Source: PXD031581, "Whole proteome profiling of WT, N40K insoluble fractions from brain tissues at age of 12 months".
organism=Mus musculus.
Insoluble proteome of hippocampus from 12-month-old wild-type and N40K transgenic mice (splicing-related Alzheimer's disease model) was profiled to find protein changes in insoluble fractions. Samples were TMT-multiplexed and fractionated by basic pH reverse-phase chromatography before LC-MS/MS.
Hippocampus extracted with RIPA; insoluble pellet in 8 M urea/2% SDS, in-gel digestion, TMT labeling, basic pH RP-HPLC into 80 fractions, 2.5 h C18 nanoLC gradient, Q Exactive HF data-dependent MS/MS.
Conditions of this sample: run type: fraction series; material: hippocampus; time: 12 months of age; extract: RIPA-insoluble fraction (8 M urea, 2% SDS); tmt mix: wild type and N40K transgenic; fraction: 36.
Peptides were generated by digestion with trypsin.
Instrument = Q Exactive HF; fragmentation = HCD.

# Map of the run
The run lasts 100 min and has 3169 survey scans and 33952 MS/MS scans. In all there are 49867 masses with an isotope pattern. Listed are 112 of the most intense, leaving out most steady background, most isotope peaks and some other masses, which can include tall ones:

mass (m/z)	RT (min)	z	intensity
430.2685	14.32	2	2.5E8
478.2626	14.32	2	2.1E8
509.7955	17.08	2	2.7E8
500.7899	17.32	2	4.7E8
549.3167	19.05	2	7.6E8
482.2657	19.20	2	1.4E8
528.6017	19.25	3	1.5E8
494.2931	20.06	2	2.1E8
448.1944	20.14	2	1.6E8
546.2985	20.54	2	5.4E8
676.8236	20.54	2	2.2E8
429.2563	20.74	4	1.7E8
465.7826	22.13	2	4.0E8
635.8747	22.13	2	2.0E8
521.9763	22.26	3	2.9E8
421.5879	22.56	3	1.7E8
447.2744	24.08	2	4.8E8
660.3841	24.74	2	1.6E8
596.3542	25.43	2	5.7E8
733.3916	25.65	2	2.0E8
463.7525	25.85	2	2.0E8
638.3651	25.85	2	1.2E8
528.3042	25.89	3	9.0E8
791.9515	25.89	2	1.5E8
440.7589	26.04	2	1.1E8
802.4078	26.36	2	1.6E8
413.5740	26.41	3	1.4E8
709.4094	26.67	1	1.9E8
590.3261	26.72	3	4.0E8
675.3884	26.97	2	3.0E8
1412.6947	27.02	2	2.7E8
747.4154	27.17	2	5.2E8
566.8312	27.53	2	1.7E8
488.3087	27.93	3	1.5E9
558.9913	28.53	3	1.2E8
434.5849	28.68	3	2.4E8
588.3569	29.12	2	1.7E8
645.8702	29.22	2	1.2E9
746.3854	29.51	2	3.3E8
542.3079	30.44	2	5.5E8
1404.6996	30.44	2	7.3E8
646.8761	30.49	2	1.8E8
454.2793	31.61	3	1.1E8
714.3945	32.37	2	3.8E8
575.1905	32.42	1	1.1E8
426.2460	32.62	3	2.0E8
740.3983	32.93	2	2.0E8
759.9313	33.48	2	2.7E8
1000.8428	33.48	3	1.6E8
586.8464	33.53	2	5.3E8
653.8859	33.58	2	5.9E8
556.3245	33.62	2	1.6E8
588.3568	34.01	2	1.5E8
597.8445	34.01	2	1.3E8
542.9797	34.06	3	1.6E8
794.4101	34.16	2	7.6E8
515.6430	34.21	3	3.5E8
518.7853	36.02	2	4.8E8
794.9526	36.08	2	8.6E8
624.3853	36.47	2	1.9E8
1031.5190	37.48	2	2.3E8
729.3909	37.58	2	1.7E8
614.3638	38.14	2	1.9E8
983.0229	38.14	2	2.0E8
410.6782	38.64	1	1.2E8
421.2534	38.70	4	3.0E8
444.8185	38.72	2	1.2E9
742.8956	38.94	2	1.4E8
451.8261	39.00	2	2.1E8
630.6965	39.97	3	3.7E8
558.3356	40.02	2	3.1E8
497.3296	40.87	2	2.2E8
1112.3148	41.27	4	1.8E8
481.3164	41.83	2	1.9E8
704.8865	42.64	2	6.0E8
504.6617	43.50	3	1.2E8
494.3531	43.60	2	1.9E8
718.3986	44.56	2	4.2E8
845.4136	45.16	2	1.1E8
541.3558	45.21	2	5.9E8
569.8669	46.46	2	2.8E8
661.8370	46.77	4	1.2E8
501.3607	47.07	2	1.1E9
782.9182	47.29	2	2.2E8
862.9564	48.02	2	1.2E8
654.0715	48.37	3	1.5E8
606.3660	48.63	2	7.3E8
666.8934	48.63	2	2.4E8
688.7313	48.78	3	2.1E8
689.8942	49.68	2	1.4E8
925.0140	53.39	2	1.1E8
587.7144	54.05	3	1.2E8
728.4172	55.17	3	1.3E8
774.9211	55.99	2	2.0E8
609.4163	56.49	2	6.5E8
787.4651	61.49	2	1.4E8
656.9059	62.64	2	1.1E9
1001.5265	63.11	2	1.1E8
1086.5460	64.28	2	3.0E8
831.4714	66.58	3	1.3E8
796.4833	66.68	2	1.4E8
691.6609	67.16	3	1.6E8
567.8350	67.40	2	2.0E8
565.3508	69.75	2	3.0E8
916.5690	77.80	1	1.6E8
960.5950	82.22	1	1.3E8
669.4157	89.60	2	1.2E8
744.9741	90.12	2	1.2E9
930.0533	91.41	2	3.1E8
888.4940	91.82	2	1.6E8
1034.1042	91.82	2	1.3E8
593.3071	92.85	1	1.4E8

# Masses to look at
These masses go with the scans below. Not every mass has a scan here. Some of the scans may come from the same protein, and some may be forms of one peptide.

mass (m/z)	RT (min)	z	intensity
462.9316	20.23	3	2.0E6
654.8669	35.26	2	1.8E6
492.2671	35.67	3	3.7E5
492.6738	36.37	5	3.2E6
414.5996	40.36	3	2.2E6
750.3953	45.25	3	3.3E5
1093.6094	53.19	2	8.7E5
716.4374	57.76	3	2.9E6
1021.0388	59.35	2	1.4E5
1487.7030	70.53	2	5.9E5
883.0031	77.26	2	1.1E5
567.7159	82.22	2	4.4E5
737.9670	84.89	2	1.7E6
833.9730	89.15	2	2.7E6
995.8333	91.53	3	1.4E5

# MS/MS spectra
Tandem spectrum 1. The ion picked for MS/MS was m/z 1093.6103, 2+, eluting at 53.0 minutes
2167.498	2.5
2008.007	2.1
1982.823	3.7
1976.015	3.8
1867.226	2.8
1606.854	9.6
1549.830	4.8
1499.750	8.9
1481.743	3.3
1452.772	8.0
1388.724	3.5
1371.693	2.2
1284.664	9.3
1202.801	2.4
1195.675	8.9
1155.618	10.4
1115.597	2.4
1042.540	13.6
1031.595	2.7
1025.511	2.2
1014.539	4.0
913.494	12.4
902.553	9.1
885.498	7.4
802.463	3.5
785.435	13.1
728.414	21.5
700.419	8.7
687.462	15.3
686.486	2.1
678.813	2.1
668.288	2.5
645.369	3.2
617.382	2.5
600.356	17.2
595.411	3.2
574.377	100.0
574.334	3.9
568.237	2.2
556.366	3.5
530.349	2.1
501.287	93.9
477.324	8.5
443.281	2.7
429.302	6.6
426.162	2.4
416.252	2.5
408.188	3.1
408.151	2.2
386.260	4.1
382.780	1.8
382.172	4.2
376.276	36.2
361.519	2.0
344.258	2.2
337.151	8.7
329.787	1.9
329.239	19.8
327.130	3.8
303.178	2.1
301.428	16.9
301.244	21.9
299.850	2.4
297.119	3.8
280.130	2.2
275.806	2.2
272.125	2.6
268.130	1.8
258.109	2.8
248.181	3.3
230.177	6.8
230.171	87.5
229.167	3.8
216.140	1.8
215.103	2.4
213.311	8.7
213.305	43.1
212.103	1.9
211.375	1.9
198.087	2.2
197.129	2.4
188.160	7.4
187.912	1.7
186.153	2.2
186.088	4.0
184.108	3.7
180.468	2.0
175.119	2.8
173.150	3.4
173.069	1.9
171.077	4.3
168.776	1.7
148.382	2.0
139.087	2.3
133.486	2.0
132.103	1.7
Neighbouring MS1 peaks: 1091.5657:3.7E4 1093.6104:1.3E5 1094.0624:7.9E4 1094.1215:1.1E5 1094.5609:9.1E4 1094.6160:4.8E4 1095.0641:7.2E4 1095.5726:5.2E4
Interpreted peaks: 376.276 y1 +K[TMT6plex], 477.324 y2 +T, 574.377 y3 +P, 687.462 y4 +L, 902.553 y6 +SQ, 1031.595 y7 +E, 329.239 b1 +[TMT6plex]-V, 386.260 b2 +G, 501.287 b3 +D, 600.356 b4 +V, 728.414 b5 +Q, 785.435 b6 +G, 913.494 b7 +Q, 1042.540 b8 +E, 1155.618 b9 +L, 1284.664 b10 +E, 1371.693 b11 +S, 1499.750 b12 +Q, 556.366 y3-H2O, 1025.511 b8-NH3, 1481.743 b12-H2O, 301.244 a1, 700.419 a5, 885.498 a7, 1014.539 a8, 186.088 internal QG, 215.103 internal DV, 258.109 internal QE, 272.125 internal GDV, 230.171 whole tag
Top hit: [TMT6plex]-VGDVQGQELESQLPTK[TMT6plex]
Confidence: 99%
Protein: Deubiquitinating protein VCPIP1 (Vcpip1, Q8CDG3)

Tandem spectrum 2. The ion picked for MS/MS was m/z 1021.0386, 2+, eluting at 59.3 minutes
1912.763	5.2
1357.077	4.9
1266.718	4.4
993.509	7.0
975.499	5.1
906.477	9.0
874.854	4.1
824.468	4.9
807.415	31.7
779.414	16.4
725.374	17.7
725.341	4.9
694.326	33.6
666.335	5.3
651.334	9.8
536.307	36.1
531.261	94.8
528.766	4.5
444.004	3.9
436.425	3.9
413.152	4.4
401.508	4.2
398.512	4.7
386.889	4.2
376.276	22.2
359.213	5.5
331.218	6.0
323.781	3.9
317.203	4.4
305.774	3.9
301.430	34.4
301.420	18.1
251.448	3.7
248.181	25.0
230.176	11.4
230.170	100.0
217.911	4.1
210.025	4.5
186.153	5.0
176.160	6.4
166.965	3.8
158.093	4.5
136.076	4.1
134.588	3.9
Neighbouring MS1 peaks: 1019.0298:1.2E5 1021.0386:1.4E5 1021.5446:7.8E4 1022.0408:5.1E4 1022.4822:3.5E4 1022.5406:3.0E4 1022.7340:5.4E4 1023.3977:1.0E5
Interpreted peaks: 376.276 y1 +K[TMT6plex], 536.307 y2 +C[Carbamidomethyl], 651.334 y3 +D, 359.213 b1 +[TMT6plex]-E, 531.261 b3 +GD, 694.326 b4 +Y, 807.415 b5 +I, 906.477 b6 +V, 993.509 b7 +S, 975.499 b7-H2O, 331.218 a1, 666.335 a4, 779.414 a5, 136.076 immonium Y, 230.170 whole tag
Top hit: [TMT6plex]-EGDYIVSIQGVDC[Carbamidomethyl]K[TMT6plex]
Confidence: 99%
Protein: Rhophilin-2 (Rhpn2, Q8BWR8)

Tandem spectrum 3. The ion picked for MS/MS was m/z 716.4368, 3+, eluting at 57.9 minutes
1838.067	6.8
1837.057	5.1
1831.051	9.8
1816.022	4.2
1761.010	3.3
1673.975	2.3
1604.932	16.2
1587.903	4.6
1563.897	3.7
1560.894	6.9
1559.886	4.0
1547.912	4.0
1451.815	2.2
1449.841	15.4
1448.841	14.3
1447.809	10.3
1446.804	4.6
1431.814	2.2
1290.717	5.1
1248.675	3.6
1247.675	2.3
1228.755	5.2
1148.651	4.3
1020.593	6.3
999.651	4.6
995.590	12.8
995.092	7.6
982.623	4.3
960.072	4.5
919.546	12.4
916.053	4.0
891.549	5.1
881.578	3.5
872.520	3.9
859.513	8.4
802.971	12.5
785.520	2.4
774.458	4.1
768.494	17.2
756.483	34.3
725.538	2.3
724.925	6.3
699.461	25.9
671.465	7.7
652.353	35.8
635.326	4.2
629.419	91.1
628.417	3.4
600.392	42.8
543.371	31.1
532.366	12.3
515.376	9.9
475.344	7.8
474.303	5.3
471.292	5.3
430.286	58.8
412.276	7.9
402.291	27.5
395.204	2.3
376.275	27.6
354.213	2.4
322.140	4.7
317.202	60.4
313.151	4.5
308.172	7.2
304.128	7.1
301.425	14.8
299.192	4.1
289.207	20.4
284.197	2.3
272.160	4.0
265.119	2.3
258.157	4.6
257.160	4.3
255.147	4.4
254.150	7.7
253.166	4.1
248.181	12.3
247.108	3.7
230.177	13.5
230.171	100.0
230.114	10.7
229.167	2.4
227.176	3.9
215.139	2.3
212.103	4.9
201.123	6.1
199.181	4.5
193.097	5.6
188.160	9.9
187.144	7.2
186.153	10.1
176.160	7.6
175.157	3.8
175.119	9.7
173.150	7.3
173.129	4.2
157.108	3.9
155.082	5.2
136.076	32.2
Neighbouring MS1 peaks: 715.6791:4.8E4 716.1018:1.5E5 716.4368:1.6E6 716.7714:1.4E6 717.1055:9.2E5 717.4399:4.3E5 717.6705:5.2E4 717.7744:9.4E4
Interpreted peaks: 376.275 y1 +K[TMT6plex], 475.344 y2 +V, 532.366 y3 +G, 629.419 y4 +P, 785.520 y5 +R, 999.651 y7 +TL, 1228.755 y9 +TQ, 1448.841 y11 +GY, 724.925 y11^2+, 1547.912 y12 +V, 774.458 y12^2+, 1604.932 y13 +G, 802.971 y13^2+, 859.513 y14^2+ +I, 916.053 y15^2+ +L, 317.202 b1 +[TMT6plex]-S, 430.286 b2 +L, 543.371 b3 +I, 600.392 b4 +G, 699.461 b5 +V, 756.483 b6 +G, 919.546 b7 +Y, 1020.593 b8 +T, 1148.651 b9 +Q, 768.494 y5-NH3, 881.578 y6-NH3, 982.623 y7-NH3, 1431.814 y11-NH3, 1587.903 y13-NH3, 412.276 b2-H2O, 289.207 a1, 402.291 a2, 515.376 a3, 671.465 a5, 891.549 a7, 155.082 internal PG, 187.144 internal TL-CO, 199.181 internal LI-CO, 212.103 internal TQ-H2O, 215.139 internal TL, 227.176 internal LI, 230.114 internal TQ, 247.108 internal YT-H2O, 254.150 internal PGV, 265.119 internal YT, 284.197 internal LIG, 304.128 internal GYT-H2O, 322.140 internal GYT, 136.076 immonium Y, 230.171 whole tag, 1449.841 y11 13C
Top hit: [TMT6plex]-SLIGVGYTQTLRPGVK[TMT6plex]
Confidence: 99%
Protein: Non-selective voltage-gated ion channel VDAC2 (Vdac2, Q60930)

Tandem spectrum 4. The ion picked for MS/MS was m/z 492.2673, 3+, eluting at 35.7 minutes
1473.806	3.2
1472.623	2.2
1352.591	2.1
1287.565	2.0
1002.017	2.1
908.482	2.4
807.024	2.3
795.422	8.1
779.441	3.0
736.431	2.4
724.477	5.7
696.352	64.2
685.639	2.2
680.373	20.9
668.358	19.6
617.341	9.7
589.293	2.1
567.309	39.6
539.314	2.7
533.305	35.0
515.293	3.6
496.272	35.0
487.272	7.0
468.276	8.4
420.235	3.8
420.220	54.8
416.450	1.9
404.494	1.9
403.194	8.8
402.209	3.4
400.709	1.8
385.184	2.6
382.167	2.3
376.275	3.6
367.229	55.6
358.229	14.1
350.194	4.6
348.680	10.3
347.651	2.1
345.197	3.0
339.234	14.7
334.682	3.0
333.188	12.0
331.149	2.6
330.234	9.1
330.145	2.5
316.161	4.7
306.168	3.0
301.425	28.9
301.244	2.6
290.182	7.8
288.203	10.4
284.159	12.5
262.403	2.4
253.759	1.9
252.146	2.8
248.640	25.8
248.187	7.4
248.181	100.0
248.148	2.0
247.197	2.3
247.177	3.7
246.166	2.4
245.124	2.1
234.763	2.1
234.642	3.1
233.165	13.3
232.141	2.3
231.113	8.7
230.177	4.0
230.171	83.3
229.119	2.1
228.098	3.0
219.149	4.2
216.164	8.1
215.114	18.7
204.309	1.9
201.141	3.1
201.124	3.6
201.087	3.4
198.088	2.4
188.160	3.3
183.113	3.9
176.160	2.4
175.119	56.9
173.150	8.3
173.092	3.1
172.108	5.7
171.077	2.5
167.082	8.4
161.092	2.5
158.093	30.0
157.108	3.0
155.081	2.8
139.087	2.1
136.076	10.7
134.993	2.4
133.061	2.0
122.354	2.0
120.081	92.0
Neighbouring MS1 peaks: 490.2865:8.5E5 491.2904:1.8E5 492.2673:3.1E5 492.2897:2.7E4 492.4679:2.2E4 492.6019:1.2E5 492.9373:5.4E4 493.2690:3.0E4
Interpreted peaks: 175.119 y1 +R, 232.141 y2 +G, 333.188 y3 +T, 420.220 y4 +S, 533.305 y5 +L, 680.373 y6 +F, 779.441 y7 +V, 908.482 y8 +E, 367.229 b1 +[TMT6plex]-H, 496.272 b2 +E, 248.640 b2^2+, 567.309 b3 +A, 284.159 b3^2+, 696.352 b4 +E, 348.680 b4^2+, 795.422 b5 +V, 157.108 y1-H2O, 158.093 y1-NH3, 215.114 y2-NH3, 316.161 y3-NH3, 402.209 y4-H2O, 403.194 y4-NH3, 515.293 y5-H2O, 339.234 a1, 468.276 a2, 539.314 a3, 668.358 a4, 173.092 internal EA-CO, 183.113 internal LS-H2O, 201.087 internal EA, 201.124 internal LS, 229.119 internal EV, 120.081 immonium F, 230.171 whole tag
Top hit: [TMT6plex]-HEAEVFLSTGR
Confidence: 99%
Protein: Fanconi anemia core complex-associated protein 100 (Faap100, A2ACJ2)

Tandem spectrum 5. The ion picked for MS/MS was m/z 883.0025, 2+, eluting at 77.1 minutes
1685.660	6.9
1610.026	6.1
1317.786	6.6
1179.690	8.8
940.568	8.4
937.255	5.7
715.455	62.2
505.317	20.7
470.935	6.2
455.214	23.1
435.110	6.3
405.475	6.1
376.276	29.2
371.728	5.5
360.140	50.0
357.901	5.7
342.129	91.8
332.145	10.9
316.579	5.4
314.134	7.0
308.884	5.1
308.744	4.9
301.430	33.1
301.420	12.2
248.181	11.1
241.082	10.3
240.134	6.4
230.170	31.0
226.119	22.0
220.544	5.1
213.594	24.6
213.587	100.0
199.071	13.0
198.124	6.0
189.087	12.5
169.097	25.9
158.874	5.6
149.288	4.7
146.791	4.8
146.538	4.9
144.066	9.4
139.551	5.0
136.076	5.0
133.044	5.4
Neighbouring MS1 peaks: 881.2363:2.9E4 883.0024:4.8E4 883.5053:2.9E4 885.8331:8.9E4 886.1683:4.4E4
Interpreted peaks: 376.276 y1 +K[TMT6plex], 505.317 y2 +E, 715.455 y4 +PL, 940.568 y6 +PQ, 1179.690 y9 +PAA, 144.066 b1 +[Acetyl]-T, 360.140 b3 +DT, 241.082 b2-H2O, 342.129 b3-H2O, 455.214 b4-H2O, 332.145 a3, 169.097 internal PA, 198.124 internal PQ-CO, 226.119 internal PQ, 240.134 internal PAA, 230.170 whole tag
Top hit: [Acetyl]-TDTLLPAAPQPLEK[TMT6plex]
Confidence: 99%
Protein: Rhophilin-2 (Rhpn2, Q8BWR8)

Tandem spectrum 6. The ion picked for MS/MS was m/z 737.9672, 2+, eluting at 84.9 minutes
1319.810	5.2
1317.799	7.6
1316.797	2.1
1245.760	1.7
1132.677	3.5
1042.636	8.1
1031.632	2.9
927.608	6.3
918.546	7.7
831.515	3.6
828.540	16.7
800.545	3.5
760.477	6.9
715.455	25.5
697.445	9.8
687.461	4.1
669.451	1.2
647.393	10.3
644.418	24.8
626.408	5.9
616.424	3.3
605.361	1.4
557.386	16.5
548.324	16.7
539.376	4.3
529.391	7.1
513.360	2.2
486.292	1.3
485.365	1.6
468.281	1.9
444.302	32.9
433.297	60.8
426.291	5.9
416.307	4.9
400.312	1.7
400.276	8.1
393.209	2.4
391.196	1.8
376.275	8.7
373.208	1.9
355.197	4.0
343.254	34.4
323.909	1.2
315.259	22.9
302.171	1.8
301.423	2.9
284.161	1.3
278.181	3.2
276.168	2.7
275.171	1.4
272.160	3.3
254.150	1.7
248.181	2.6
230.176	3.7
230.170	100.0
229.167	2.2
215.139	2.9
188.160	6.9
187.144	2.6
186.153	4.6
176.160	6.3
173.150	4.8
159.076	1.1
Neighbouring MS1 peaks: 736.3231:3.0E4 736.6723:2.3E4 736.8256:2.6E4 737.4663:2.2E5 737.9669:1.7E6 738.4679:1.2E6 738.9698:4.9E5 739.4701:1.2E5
Interpreted peaks: 376.275 y1 +K[TMT6plex], 433.297 y2 +G, 548.324 y3 +D, 647.393 y4 +V, 760.477 y5 +L, 831.515 y6 +A, 918.546 y7 +S, 1031.632 y8 +L, 1132.677 y9 +T, 343.254 b1 +[TMT6plex]-L, 444.302 b2 +T, 557.386 b3 +L, 644.418 b4 +S, 715.455 b5 +A, 828.540 b6 +L, 927.608 b7 +V, 1042.636 b8 +D, 426.291 b2-H2O, 539.376 b3-H2O, 626.408 b4-H2O, 697.445 b5-H2O, 315.259 a1, 416.307 a2, 529.391 a3, 616.424 a4, 687.461 a5, 800.545 a6, 159.076 internal SA, 187.144 internal TL-CO, 215.139 internal TL, 254.150 internal LSA-H2O, 272.160 internal LSA, 284.161 internal TLS-H2O, 302.171 internal TLS, 373.208 internal TLSA, 230.170 whole tag
Top hit: [TMT6plex]-LTLSALVDGK[TMT6plex]
Confidence: 99%
Protein: Non-selective voltage-gated ion channel VDAC2 (Vdac2, Q60930)

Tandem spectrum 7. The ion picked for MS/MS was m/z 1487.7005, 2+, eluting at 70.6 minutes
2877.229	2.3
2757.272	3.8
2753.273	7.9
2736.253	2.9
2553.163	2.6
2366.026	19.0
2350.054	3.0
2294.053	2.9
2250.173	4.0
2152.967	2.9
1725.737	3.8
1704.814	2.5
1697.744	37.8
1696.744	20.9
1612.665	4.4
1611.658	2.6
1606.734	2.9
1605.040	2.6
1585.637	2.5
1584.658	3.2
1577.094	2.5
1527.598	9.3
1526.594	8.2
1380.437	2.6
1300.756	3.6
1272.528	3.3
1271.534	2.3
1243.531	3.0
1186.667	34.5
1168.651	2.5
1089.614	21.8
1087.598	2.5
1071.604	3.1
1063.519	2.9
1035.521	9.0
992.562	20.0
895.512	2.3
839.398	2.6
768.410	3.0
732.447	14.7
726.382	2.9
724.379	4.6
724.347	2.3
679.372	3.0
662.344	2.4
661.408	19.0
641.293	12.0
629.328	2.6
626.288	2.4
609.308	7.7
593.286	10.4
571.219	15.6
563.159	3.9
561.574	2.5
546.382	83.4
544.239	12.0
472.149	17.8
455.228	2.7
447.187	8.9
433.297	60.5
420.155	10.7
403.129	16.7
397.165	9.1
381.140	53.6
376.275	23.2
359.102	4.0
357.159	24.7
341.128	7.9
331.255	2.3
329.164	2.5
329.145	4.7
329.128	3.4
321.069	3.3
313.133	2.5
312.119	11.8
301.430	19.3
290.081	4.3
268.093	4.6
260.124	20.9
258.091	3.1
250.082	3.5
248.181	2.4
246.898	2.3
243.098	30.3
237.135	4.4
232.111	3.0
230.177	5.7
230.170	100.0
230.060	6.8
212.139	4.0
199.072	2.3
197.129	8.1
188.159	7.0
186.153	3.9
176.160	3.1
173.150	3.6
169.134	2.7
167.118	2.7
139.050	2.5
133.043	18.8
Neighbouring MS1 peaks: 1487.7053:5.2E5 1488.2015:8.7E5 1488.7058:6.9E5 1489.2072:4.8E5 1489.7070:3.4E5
Interpreted peaks: 376.275 y1 +K[TMT6plex], 433.297 y2 +G, 546.382 y3 +L, 661.408 y4 +D, 732.447 y5 +A, 895.512 y6 +Y, 992.562 y7 +P, 1089.614 y8 +P, 1186.667 y9 +P, 243.098 b2 +[Acetyl]-AE, 403.129 b3 +C[Carbamidomethyl], 563.159 b4 +C[Carbamidomethyl], 1271.534 b10, 1071.604 y8-H2O, 1168.651 y9-H2O, 1611.658 b13-CH4SO, 1243.531 a10, 357.159 internal C[Carbamidomethyl]VP, 447.187 internal PYAD, 455.228 internal PPPY, 544.239 internal PPYAD, 641.293 internal PPPYAD, 133.043 immonium C(cam), 230.170 whole tag, 1272.528 b10 13C, 1612.665 b13-CH4SO 13C
Top hit: [Acetyl]-AEC[Carbamidomethyl]C[Carbamidomethyl]VPVC[Carbamidomethyl]PRPM[Oxidation]C[Carbamidomethyl]IPPPYADLGK[TMT6plex]
Confidence: 99%
Protein: Non-selective voltage-gated ion channel VDAC2 (Vdac2, Q60930)

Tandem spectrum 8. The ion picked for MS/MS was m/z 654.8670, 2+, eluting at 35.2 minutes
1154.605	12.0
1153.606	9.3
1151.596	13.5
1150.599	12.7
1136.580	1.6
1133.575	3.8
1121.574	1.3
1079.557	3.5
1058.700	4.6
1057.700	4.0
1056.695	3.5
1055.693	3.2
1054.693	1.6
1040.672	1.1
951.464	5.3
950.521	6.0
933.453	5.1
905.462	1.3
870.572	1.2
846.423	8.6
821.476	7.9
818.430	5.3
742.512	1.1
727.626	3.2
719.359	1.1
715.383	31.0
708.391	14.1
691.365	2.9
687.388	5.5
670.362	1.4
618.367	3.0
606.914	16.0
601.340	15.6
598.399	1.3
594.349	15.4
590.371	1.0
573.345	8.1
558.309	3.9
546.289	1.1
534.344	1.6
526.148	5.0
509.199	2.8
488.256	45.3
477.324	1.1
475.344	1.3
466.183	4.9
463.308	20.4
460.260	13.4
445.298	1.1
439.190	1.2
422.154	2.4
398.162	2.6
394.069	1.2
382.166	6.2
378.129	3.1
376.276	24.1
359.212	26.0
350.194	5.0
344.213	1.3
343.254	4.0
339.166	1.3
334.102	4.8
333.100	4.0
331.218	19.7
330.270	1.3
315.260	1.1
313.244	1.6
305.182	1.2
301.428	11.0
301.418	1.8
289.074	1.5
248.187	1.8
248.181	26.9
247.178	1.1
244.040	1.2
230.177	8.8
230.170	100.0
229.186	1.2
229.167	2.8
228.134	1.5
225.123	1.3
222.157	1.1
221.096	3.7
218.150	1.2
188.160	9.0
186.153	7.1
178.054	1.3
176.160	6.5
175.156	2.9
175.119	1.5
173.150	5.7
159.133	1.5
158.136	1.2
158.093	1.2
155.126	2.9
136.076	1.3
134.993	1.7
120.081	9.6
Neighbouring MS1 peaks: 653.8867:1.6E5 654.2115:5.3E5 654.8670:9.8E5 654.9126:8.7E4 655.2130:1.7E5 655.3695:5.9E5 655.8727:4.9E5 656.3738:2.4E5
Interpreted peaks: 376.276 y1 +K[TMT6plex], 463.308 y2 +S, 594.349 y3 +M, 708.391 y4 +N, 821.476 y5 +L, 950.521 y6 +E, 359.212 b1 +[TMT6plex]-E, 488.256 b2 +E, 601.340 b3 +L, 715.383 b4 +N, 846.423 b5 +M, 933.453 b6 +S, 445.298 y2-H2O, 691.365 y4-NH3, 331.218 a1, 460.260 a2, 573.345 a3, 687.388 a4, 818.430 a5, 905.462 a6, 230.170 whole tag
Top hit: [TMT6plex]-EELNMSK[TMT6plex]
Confidence: 99%
Protein: Deubiquitinating protein VCPIP1 (Vcpip1, Q8CDG3)

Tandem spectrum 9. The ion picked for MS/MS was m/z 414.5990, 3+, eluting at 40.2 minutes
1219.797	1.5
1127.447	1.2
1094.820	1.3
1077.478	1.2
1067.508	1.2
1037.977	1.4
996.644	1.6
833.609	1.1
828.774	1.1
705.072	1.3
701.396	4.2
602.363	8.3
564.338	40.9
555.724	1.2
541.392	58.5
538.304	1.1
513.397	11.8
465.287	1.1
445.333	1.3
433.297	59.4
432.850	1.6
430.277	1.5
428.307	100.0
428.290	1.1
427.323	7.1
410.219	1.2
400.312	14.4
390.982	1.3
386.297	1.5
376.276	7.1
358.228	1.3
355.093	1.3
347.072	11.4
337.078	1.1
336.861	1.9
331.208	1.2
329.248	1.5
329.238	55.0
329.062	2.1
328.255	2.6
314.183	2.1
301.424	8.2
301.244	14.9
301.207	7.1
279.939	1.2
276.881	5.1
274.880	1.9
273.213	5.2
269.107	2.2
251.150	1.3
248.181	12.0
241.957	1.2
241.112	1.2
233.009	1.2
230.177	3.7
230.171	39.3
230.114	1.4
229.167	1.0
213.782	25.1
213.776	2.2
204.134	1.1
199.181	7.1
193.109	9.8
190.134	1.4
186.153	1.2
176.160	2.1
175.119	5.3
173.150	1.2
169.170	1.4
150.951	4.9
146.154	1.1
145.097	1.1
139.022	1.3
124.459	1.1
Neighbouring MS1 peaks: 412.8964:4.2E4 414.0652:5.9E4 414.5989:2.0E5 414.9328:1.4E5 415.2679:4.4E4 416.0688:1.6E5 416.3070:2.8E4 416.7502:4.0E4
Interpreted peaks: 376.276 y1 +K[TMT6plex], 433.297 y2 +G, 564.338 y3 +M, 701.396 y4 +H, 329.238 b1 +[TMT6plex]-V, 428.307 b2 +V, 541.392 b3 +L, 301.244 a1, 400.312 a2, 513.397 a3, 241.112 internal HM-CO, 251.150 internal LH, 269.107 internal HM, 230.171 whole tag
Top hit: [TMT6plex]-VVLHMGK[TMT6plex]
Confidence: 99%
Protein: Huntingtin-interacting protein 1-related protein (Hip1r, Q9JKY5)

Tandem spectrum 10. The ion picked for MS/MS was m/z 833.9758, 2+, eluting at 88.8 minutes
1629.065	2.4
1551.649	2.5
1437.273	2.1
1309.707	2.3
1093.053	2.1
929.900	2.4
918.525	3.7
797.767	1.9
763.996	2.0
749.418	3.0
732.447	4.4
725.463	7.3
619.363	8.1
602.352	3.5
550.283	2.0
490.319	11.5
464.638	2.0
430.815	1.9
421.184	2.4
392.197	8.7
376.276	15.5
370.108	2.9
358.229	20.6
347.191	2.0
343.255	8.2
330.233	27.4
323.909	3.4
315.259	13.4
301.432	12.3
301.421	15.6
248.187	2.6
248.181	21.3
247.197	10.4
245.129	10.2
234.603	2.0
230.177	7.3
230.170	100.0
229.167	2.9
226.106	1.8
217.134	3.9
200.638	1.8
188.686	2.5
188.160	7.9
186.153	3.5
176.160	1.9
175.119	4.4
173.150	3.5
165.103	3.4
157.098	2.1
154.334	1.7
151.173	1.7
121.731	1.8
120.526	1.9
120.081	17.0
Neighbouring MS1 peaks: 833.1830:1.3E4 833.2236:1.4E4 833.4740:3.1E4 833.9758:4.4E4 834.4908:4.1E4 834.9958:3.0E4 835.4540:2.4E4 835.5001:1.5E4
Interpreted peaks: 376.276 y1 +K[TMT6plex], 490.319 y2 +N, 619.363 y3 +E, 732.447 y4 +L, 918.525 y5 +W, 1309.707 y8 +PFF, 358.229 b1 +[TMT6plex]-Q, 602.352 b3 +PF, 749.418 b4 +F, 330.233 a1, 392.197 internal PFF, 120.081 immonium F, 230.170 whole tag
Top hit: [TMT6plex]-QPFFWLENK[TMT6plex]
Confidence: 99%
Protein: Protein-tyrosine kinase 2-beta (Ptk2b, Q9QVP9)

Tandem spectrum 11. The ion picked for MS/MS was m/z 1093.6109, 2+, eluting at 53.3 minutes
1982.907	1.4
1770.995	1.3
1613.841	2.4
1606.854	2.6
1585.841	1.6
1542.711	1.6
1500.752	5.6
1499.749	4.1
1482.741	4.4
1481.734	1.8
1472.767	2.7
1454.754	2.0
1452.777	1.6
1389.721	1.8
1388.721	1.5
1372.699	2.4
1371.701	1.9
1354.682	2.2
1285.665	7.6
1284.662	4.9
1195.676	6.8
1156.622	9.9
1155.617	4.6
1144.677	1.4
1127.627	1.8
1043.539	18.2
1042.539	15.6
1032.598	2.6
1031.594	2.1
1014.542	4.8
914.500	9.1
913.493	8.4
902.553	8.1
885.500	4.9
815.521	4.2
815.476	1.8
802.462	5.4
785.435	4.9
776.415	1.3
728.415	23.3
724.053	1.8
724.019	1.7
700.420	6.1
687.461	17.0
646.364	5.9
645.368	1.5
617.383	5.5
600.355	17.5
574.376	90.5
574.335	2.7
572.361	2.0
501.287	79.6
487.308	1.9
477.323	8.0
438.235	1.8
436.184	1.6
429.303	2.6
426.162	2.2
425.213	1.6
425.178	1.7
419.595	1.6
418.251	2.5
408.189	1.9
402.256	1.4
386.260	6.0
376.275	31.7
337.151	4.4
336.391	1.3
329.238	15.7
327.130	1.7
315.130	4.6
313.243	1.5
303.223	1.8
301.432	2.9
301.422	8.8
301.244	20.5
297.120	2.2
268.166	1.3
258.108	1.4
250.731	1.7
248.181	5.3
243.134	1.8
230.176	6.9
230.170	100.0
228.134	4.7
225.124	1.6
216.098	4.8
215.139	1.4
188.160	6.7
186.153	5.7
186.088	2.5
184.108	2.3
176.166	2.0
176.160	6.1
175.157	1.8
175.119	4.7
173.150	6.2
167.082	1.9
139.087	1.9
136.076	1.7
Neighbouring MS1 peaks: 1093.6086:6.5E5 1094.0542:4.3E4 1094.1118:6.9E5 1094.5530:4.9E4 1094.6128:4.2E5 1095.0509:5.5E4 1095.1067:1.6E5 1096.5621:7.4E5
The same precursor as scan 1 and at about the same time. The peaks in common include that scan's b11, b12, y1, y2, y3, y4, y6 and y7.
Interpreted peaks: 376.275 y1 +K[TMT6plex], 477.323 y2 +T, 574.376 y3 +P, 687.461 y4 +L, 815.521 y5 +Q, 902.553 y6 +S, 1031.594 y7 +E, 1144.677 y8 +L, 329.238 b1 +[TMT6plex]-V, 386.260 b2 +G, 501.287 b3 +D, 600.355 b4 +V, 728.415 b5 +Q, 785.435 b6 +G, 913.493 b7 +Q, 1042.539 b8 +E, 1155.617 b9 +L, 1284.662 b10 +E, 1371.701 b11 +S, 1499.749 b12 +Q, 1481.734 b12-H2O, 301.244 a1, 572.361 a4, 700.420 a5, 885.500 a7, 1014.542 a8, 1127.627 a9, 186.088 internal QG, 215.139 internal EL-CO, 216.098 internal SQ, 225.124 internal EL-H2O, 228.134 internal VQ, 243.134 internal EL, 258.108 internal QE, 297.120 internal GQE-H2O, 315.130 internal GQE, 230.170 whole tag, 914.500 b7 13C, 1032.598 y7 13C, 1043.539 b8 13C, 1285.665 b10 13C, 1372.699 b11 13C, 1500.752 b12 13C
Top hit: [TMT6plex]-VGDVQGQELESQLPTK[TMT6plex]
Confidence: 99%
Protein: Deubiquitinating protein VCPIP1 (Vcpip1, Q8CDG3)

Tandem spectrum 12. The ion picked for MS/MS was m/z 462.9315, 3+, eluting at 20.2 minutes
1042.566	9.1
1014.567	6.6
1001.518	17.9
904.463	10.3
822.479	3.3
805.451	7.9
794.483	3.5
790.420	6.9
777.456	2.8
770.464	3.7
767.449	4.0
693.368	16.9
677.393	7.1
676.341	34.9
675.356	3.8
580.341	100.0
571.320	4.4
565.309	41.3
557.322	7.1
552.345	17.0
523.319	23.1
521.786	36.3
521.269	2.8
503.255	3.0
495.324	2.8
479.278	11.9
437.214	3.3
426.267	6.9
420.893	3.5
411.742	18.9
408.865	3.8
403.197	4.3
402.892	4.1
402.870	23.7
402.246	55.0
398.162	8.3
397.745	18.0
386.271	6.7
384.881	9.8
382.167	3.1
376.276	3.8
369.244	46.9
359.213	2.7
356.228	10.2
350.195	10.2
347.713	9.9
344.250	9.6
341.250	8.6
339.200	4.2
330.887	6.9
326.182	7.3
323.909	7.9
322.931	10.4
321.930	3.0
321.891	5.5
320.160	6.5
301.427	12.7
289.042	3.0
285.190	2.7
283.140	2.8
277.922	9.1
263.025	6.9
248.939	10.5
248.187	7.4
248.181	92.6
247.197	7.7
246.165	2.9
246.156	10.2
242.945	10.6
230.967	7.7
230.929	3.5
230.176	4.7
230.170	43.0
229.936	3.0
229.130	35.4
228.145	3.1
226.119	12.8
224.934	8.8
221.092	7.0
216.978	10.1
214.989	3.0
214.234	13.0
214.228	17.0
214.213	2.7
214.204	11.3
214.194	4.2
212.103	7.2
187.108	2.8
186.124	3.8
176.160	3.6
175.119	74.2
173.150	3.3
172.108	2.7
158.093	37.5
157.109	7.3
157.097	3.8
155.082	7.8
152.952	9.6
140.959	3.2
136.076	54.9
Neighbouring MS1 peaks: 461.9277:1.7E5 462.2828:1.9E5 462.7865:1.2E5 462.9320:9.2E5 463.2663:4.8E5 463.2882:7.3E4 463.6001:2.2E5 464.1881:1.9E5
Interpreted peaks: 175.119 y1 +R, 246.156 y2 +A, 402.246 y4 +GV, 565.309 y5 +Y, 693.368 y6 +Q, 790.420 y7 +P, 904.463 y9 +GG, 1001.518 y10 +P, 386.271 b1 +[TMT6plex]-R, 347.713 b5^2+, 822.479 b6 +Q, 411.742 b6^2+, 1042.566 b8 +YG, 521.786 b8^2+, 571.320 b9^2+ +V, 157.109 y1-H2O, 158.093 y1-NH3, 228.145 y2-H2O, 229.130 y2-NH3, 676.341 y6-NH3, 523.319 b3-NH3, 580.341 b4-NH3, 677.393 b5-NH3, 339.200 b5-NH3^2+, 805.451 b6-NH3, 794.483 a6, 1014.567 a8, 155.082 internal PG, 157.097 internal GV, 212.103 internal PGG, 221.092 internal YG, 226.119 internal PQ, 283.140 internal GPQ, 320.160 internal YGV, 437.214 internal PGGPQ, 136.076 immonium Y, 230.170 whole tag
Top hit: [TMT6plex]-RPGGPQYGVAR
Confidence: 99%
Protein: Protein-tyrosine kinase 2-beta (Ptk2b, Q9QVP9)

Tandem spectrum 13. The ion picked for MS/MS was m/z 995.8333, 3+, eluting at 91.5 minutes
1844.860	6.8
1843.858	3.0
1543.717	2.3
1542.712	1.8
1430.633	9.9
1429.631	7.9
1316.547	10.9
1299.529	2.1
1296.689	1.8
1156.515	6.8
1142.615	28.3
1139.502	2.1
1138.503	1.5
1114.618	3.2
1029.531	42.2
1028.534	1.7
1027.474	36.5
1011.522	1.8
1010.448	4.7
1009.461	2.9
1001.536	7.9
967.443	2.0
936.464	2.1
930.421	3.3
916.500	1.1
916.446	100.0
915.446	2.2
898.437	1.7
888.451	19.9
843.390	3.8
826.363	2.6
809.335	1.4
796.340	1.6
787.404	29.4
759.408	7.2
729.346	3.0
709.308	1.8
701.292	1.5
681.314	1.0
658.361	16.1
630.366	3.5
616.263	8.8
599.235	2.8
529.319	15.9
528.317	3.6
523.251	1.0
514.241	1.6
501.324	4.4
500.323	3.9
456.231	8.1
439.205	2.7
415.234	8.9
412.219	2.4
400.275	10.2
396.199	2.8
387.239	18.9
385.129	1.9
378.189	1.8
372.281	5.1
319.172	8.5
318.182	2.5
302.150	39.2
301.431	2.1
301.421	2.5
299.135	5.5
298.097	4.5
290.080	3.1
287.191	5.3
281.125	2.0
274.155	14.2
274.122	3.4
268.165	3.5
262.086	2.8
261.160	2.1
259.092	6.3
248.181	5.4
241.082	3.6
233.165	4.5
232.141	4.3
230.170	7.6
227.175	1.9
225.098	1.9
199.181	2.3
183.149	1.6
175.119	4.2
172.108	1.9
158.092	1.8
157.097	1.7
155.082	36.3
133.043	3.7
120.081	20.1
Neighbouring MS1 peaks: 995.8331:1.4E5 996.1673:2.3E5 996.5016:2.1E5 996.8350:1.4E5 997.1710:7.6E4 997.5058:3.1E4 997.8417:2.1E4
Interpreted peaks: 175.119 y1 +R, 232.141 y2 +G, 319.172 y3 +S, 456.231 y4 +H, 616.263 y5 +C[Carbamidomethyl], 729.346 y6 +L, 843.390 y7 +N, 930.421 y8 +S, 1027.474 y9 +P, 514.241 y9^2+, 1156.515 y10 +E, 1316.547 y11 +C[Carbamidomethyl], 1429.631 y12 +L, 1542.712 y13 +I, 1843.858 y16 +PGF, 287.191 b1 +[TMT6plex]-G, 400.275 b2 +I, 529.319 b3 +E, 658.361 b4 +E, 787.404 b5 +E, 916.446 b6 +E, 1029.531 b7 +I, 1142.615 b8 +L, 1296.689 b10 +PG, 158.092 y1-NH3, 302.150 y3-NH3, 439.205 y4-NH3, 599.235 y5-NH3, 826.363 y7-NH3, 1009.461 y9-H2O, 1010.448 y9-NH3, 1138.503 y10-H2O, 1299.529 y11-NH3, 898.437 b6-H2O, 1011.522 b7-H2O, 372.281 a2, 501.324 a3, 630.366 a4, 759.408 a5, 888.451 a6, 1001.536 a7, 1114.618 a8, 155.082 internal PG, 199.181 internal IL-CO, 225.098 internal HS, 227.175 internal IL, 233.165 internal FI-CO, 241.082 internal EE-H2O, 259.092 internal EE, 261.160 internal FI, 262.086 internal C[Carbamidomethyl]E-CO, 268.165 internal LPG, 274.122 internal LC[Carbamidomethyl], 281.125 internal PSN-H2O, 290.080 internal C[Carbamidomethyl]E, 298.097 internal C[Carbamidomethyl]H, 299.135 internal PSN, 318.182 internal GFI, 385.129 internal C[Carbamidomethyl]HS, 412.219 internal PSNL, 415.234 internal LPGF, 528.317 internal PGFIL, 709.308 internal PSNLC[Carbamidomethyl]H, 120.081 immonium F, 133.043 immonium C(cam), 230.170 whole tag, 1139.502 y10-H2O 13C, 1430.633 y12 13C, 1543.717 y13 13C
Top hit: [TMT6plex]-GIEEEEILPGFILC[Carbamidomethyl]EPSNLC[Carbamidomethyl]HSGR
Confidence: 99%
Protein: Eukaryotic peptide chain release factor GTP-binding subunit ERF3B (Gspt2, Q149F3)

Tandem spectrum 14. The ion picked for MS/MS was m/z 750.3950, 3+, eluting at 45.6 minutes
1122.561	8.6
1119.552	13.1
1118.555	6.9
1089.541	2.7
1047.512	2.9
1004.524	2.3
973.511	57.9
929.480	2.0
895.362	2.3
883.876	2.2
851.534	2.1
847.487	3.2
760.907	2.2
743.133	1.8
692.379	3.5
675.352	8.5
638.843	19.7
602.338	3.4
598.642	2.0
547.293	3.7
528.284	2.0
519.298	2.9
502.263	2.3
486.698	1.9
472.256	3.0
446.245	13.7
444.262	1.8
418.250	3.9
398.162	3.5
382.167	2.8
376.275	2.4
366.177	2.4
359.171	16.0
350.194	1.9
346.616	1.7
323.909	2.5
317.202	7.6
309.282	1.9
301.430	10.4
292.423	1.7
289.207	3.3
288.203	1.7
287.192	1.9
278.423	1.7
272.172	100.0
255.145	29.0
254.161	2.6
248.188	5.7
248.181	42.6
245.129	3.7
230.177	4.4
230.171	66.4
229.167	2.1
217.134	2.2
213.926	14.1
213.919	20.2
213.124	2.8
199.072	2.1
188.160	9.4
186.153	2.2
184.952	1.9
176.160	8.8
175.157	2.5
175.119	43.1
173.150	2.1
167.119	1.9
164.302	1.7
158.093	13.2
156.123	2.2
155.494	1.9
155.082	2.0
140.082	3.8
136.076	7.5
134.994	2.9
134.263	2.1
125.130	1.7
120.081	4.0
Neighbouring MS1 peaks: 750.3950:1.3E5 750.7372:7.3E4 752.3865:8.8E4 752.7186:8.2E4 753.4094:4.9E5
Interpreted peaks: 175.119 y1 +R, 272.172 y2 +P, 502.263 y4 +TE, 973.511 y8, 317.202 b1 +[TMT6plex]-S, 446.245 b2 +E, 547.293 b3 +T, 675.352 b4 +Q, 638.843 b7^2+ +K[TMT6plex]ED, 760.907 b9^2+ +PF, 158.093 y1-NH3, 254.161 y2-H2O, 255.145 y2-NH3, 289.207 a1, 418.250 a2, 519.298 a3, 217.134 internal PF-CO, 245.129 internal PF, 359.171 internal PFN, 472.256 internal PFNL, 602.338 internal K[TMT6plex]ED, 120.081 immonium F, 230.171 whole tag
Top hit: [TMT6plex]-SETQK[TMT6plex]EDPFNLTEPR
Confidence: 90%
Protein: Zinc finger protein 281 (Znf281, Q99LI5)

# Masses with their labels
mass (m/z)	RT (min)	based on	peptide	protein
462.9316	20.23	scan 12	[TMT6plex]-RPGGPQYGVAR	Ptk2b
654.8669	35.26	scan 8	[TMT6plex]-EELNMSK[TMT6plex]	Vcpip1
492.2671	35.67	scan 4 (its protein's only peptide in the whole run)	[TMT6plex]-HEAEVFLSTGR	Faap100 (rests on one peptide)
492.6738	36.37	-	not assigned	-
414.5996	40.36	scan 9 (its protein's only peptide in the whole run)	[TMT6plex]-VVLHMGK[TMT6plex]	Hip1r (rests on one peptide)
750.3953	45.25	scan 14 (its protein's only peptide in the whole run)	[TMT6plex]-SETQK[TMT6plex]EDPFNLTEPR	Znf281 (rests on one peptide)
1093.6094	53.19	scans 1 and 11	[TMT6plex]-VGDVQGQELESQLPTK[TMT6plex]	Vcpip1
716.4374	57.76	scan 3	[TMT6plex]-SLIGVGYTQTLRPGVK[TMT6plex]	Vdac2
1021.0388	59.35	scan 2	[TMT6plex]-EGDYIVSIQGVDC[Carbamidomethyl]K[TMT6plex]	Rhpn2
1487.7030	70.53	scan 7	[Acetyl]-AEC[Carbamidomethyl]C[Carbamidomethyl]VPVC[Carbamidomethyl]PRPM[Oxidation]C[Carbamidomethyl]IPPPYADLGK[TMT6plex]	Vdac2
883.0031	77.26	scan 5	[Acetyl]-TDTLLPAAPQPLEK[TMT6plex]	Rhpn2
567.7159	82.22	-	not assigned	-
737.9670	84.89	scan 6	[TMT6plex]-LTLSALVDGK[TMT6plex]	Vdac2
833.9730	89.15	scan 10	[TMT6plex]-QPFFWLENK[TMT6plex]	Ptk2b
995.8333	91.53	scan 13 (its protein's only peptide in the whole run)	[TMT6plex]-GIEEEEILPGFILC[Carbamidomethyl]EPSNLC[Carbamidomethyl]HSGR	Gspt2 (rests on one peptide)

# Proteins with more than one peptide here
- Scans 1, 8 and 11: 2 peptides of Deubiquitinating protein VCPIP1 (Vcpip1, Q8CDG3). These scans cover residues 675-690 and 704-710 of its 1220 residues.
- Scans 2 and 5: 2 peptides of Rhophilin-2 (Rhpn2, Q8BWR8). These scans cover residues 2-15 and 554-567 of its 686 residues.
- Scans 3, 6 and 7: 3 peptides of Non-selective voltage-gated ion channel VDAC2 (Vdac2, Q60930). These scans cover residues 2-24 and 253-278 of its 295 residues.
- Scans 10 and 12: 2 peptides of Protein-tyrosine kinase 2-beta (Ptk2b, Q9QVP9). These scans cover residues 412-422 and 624-632 of its 1009 residues.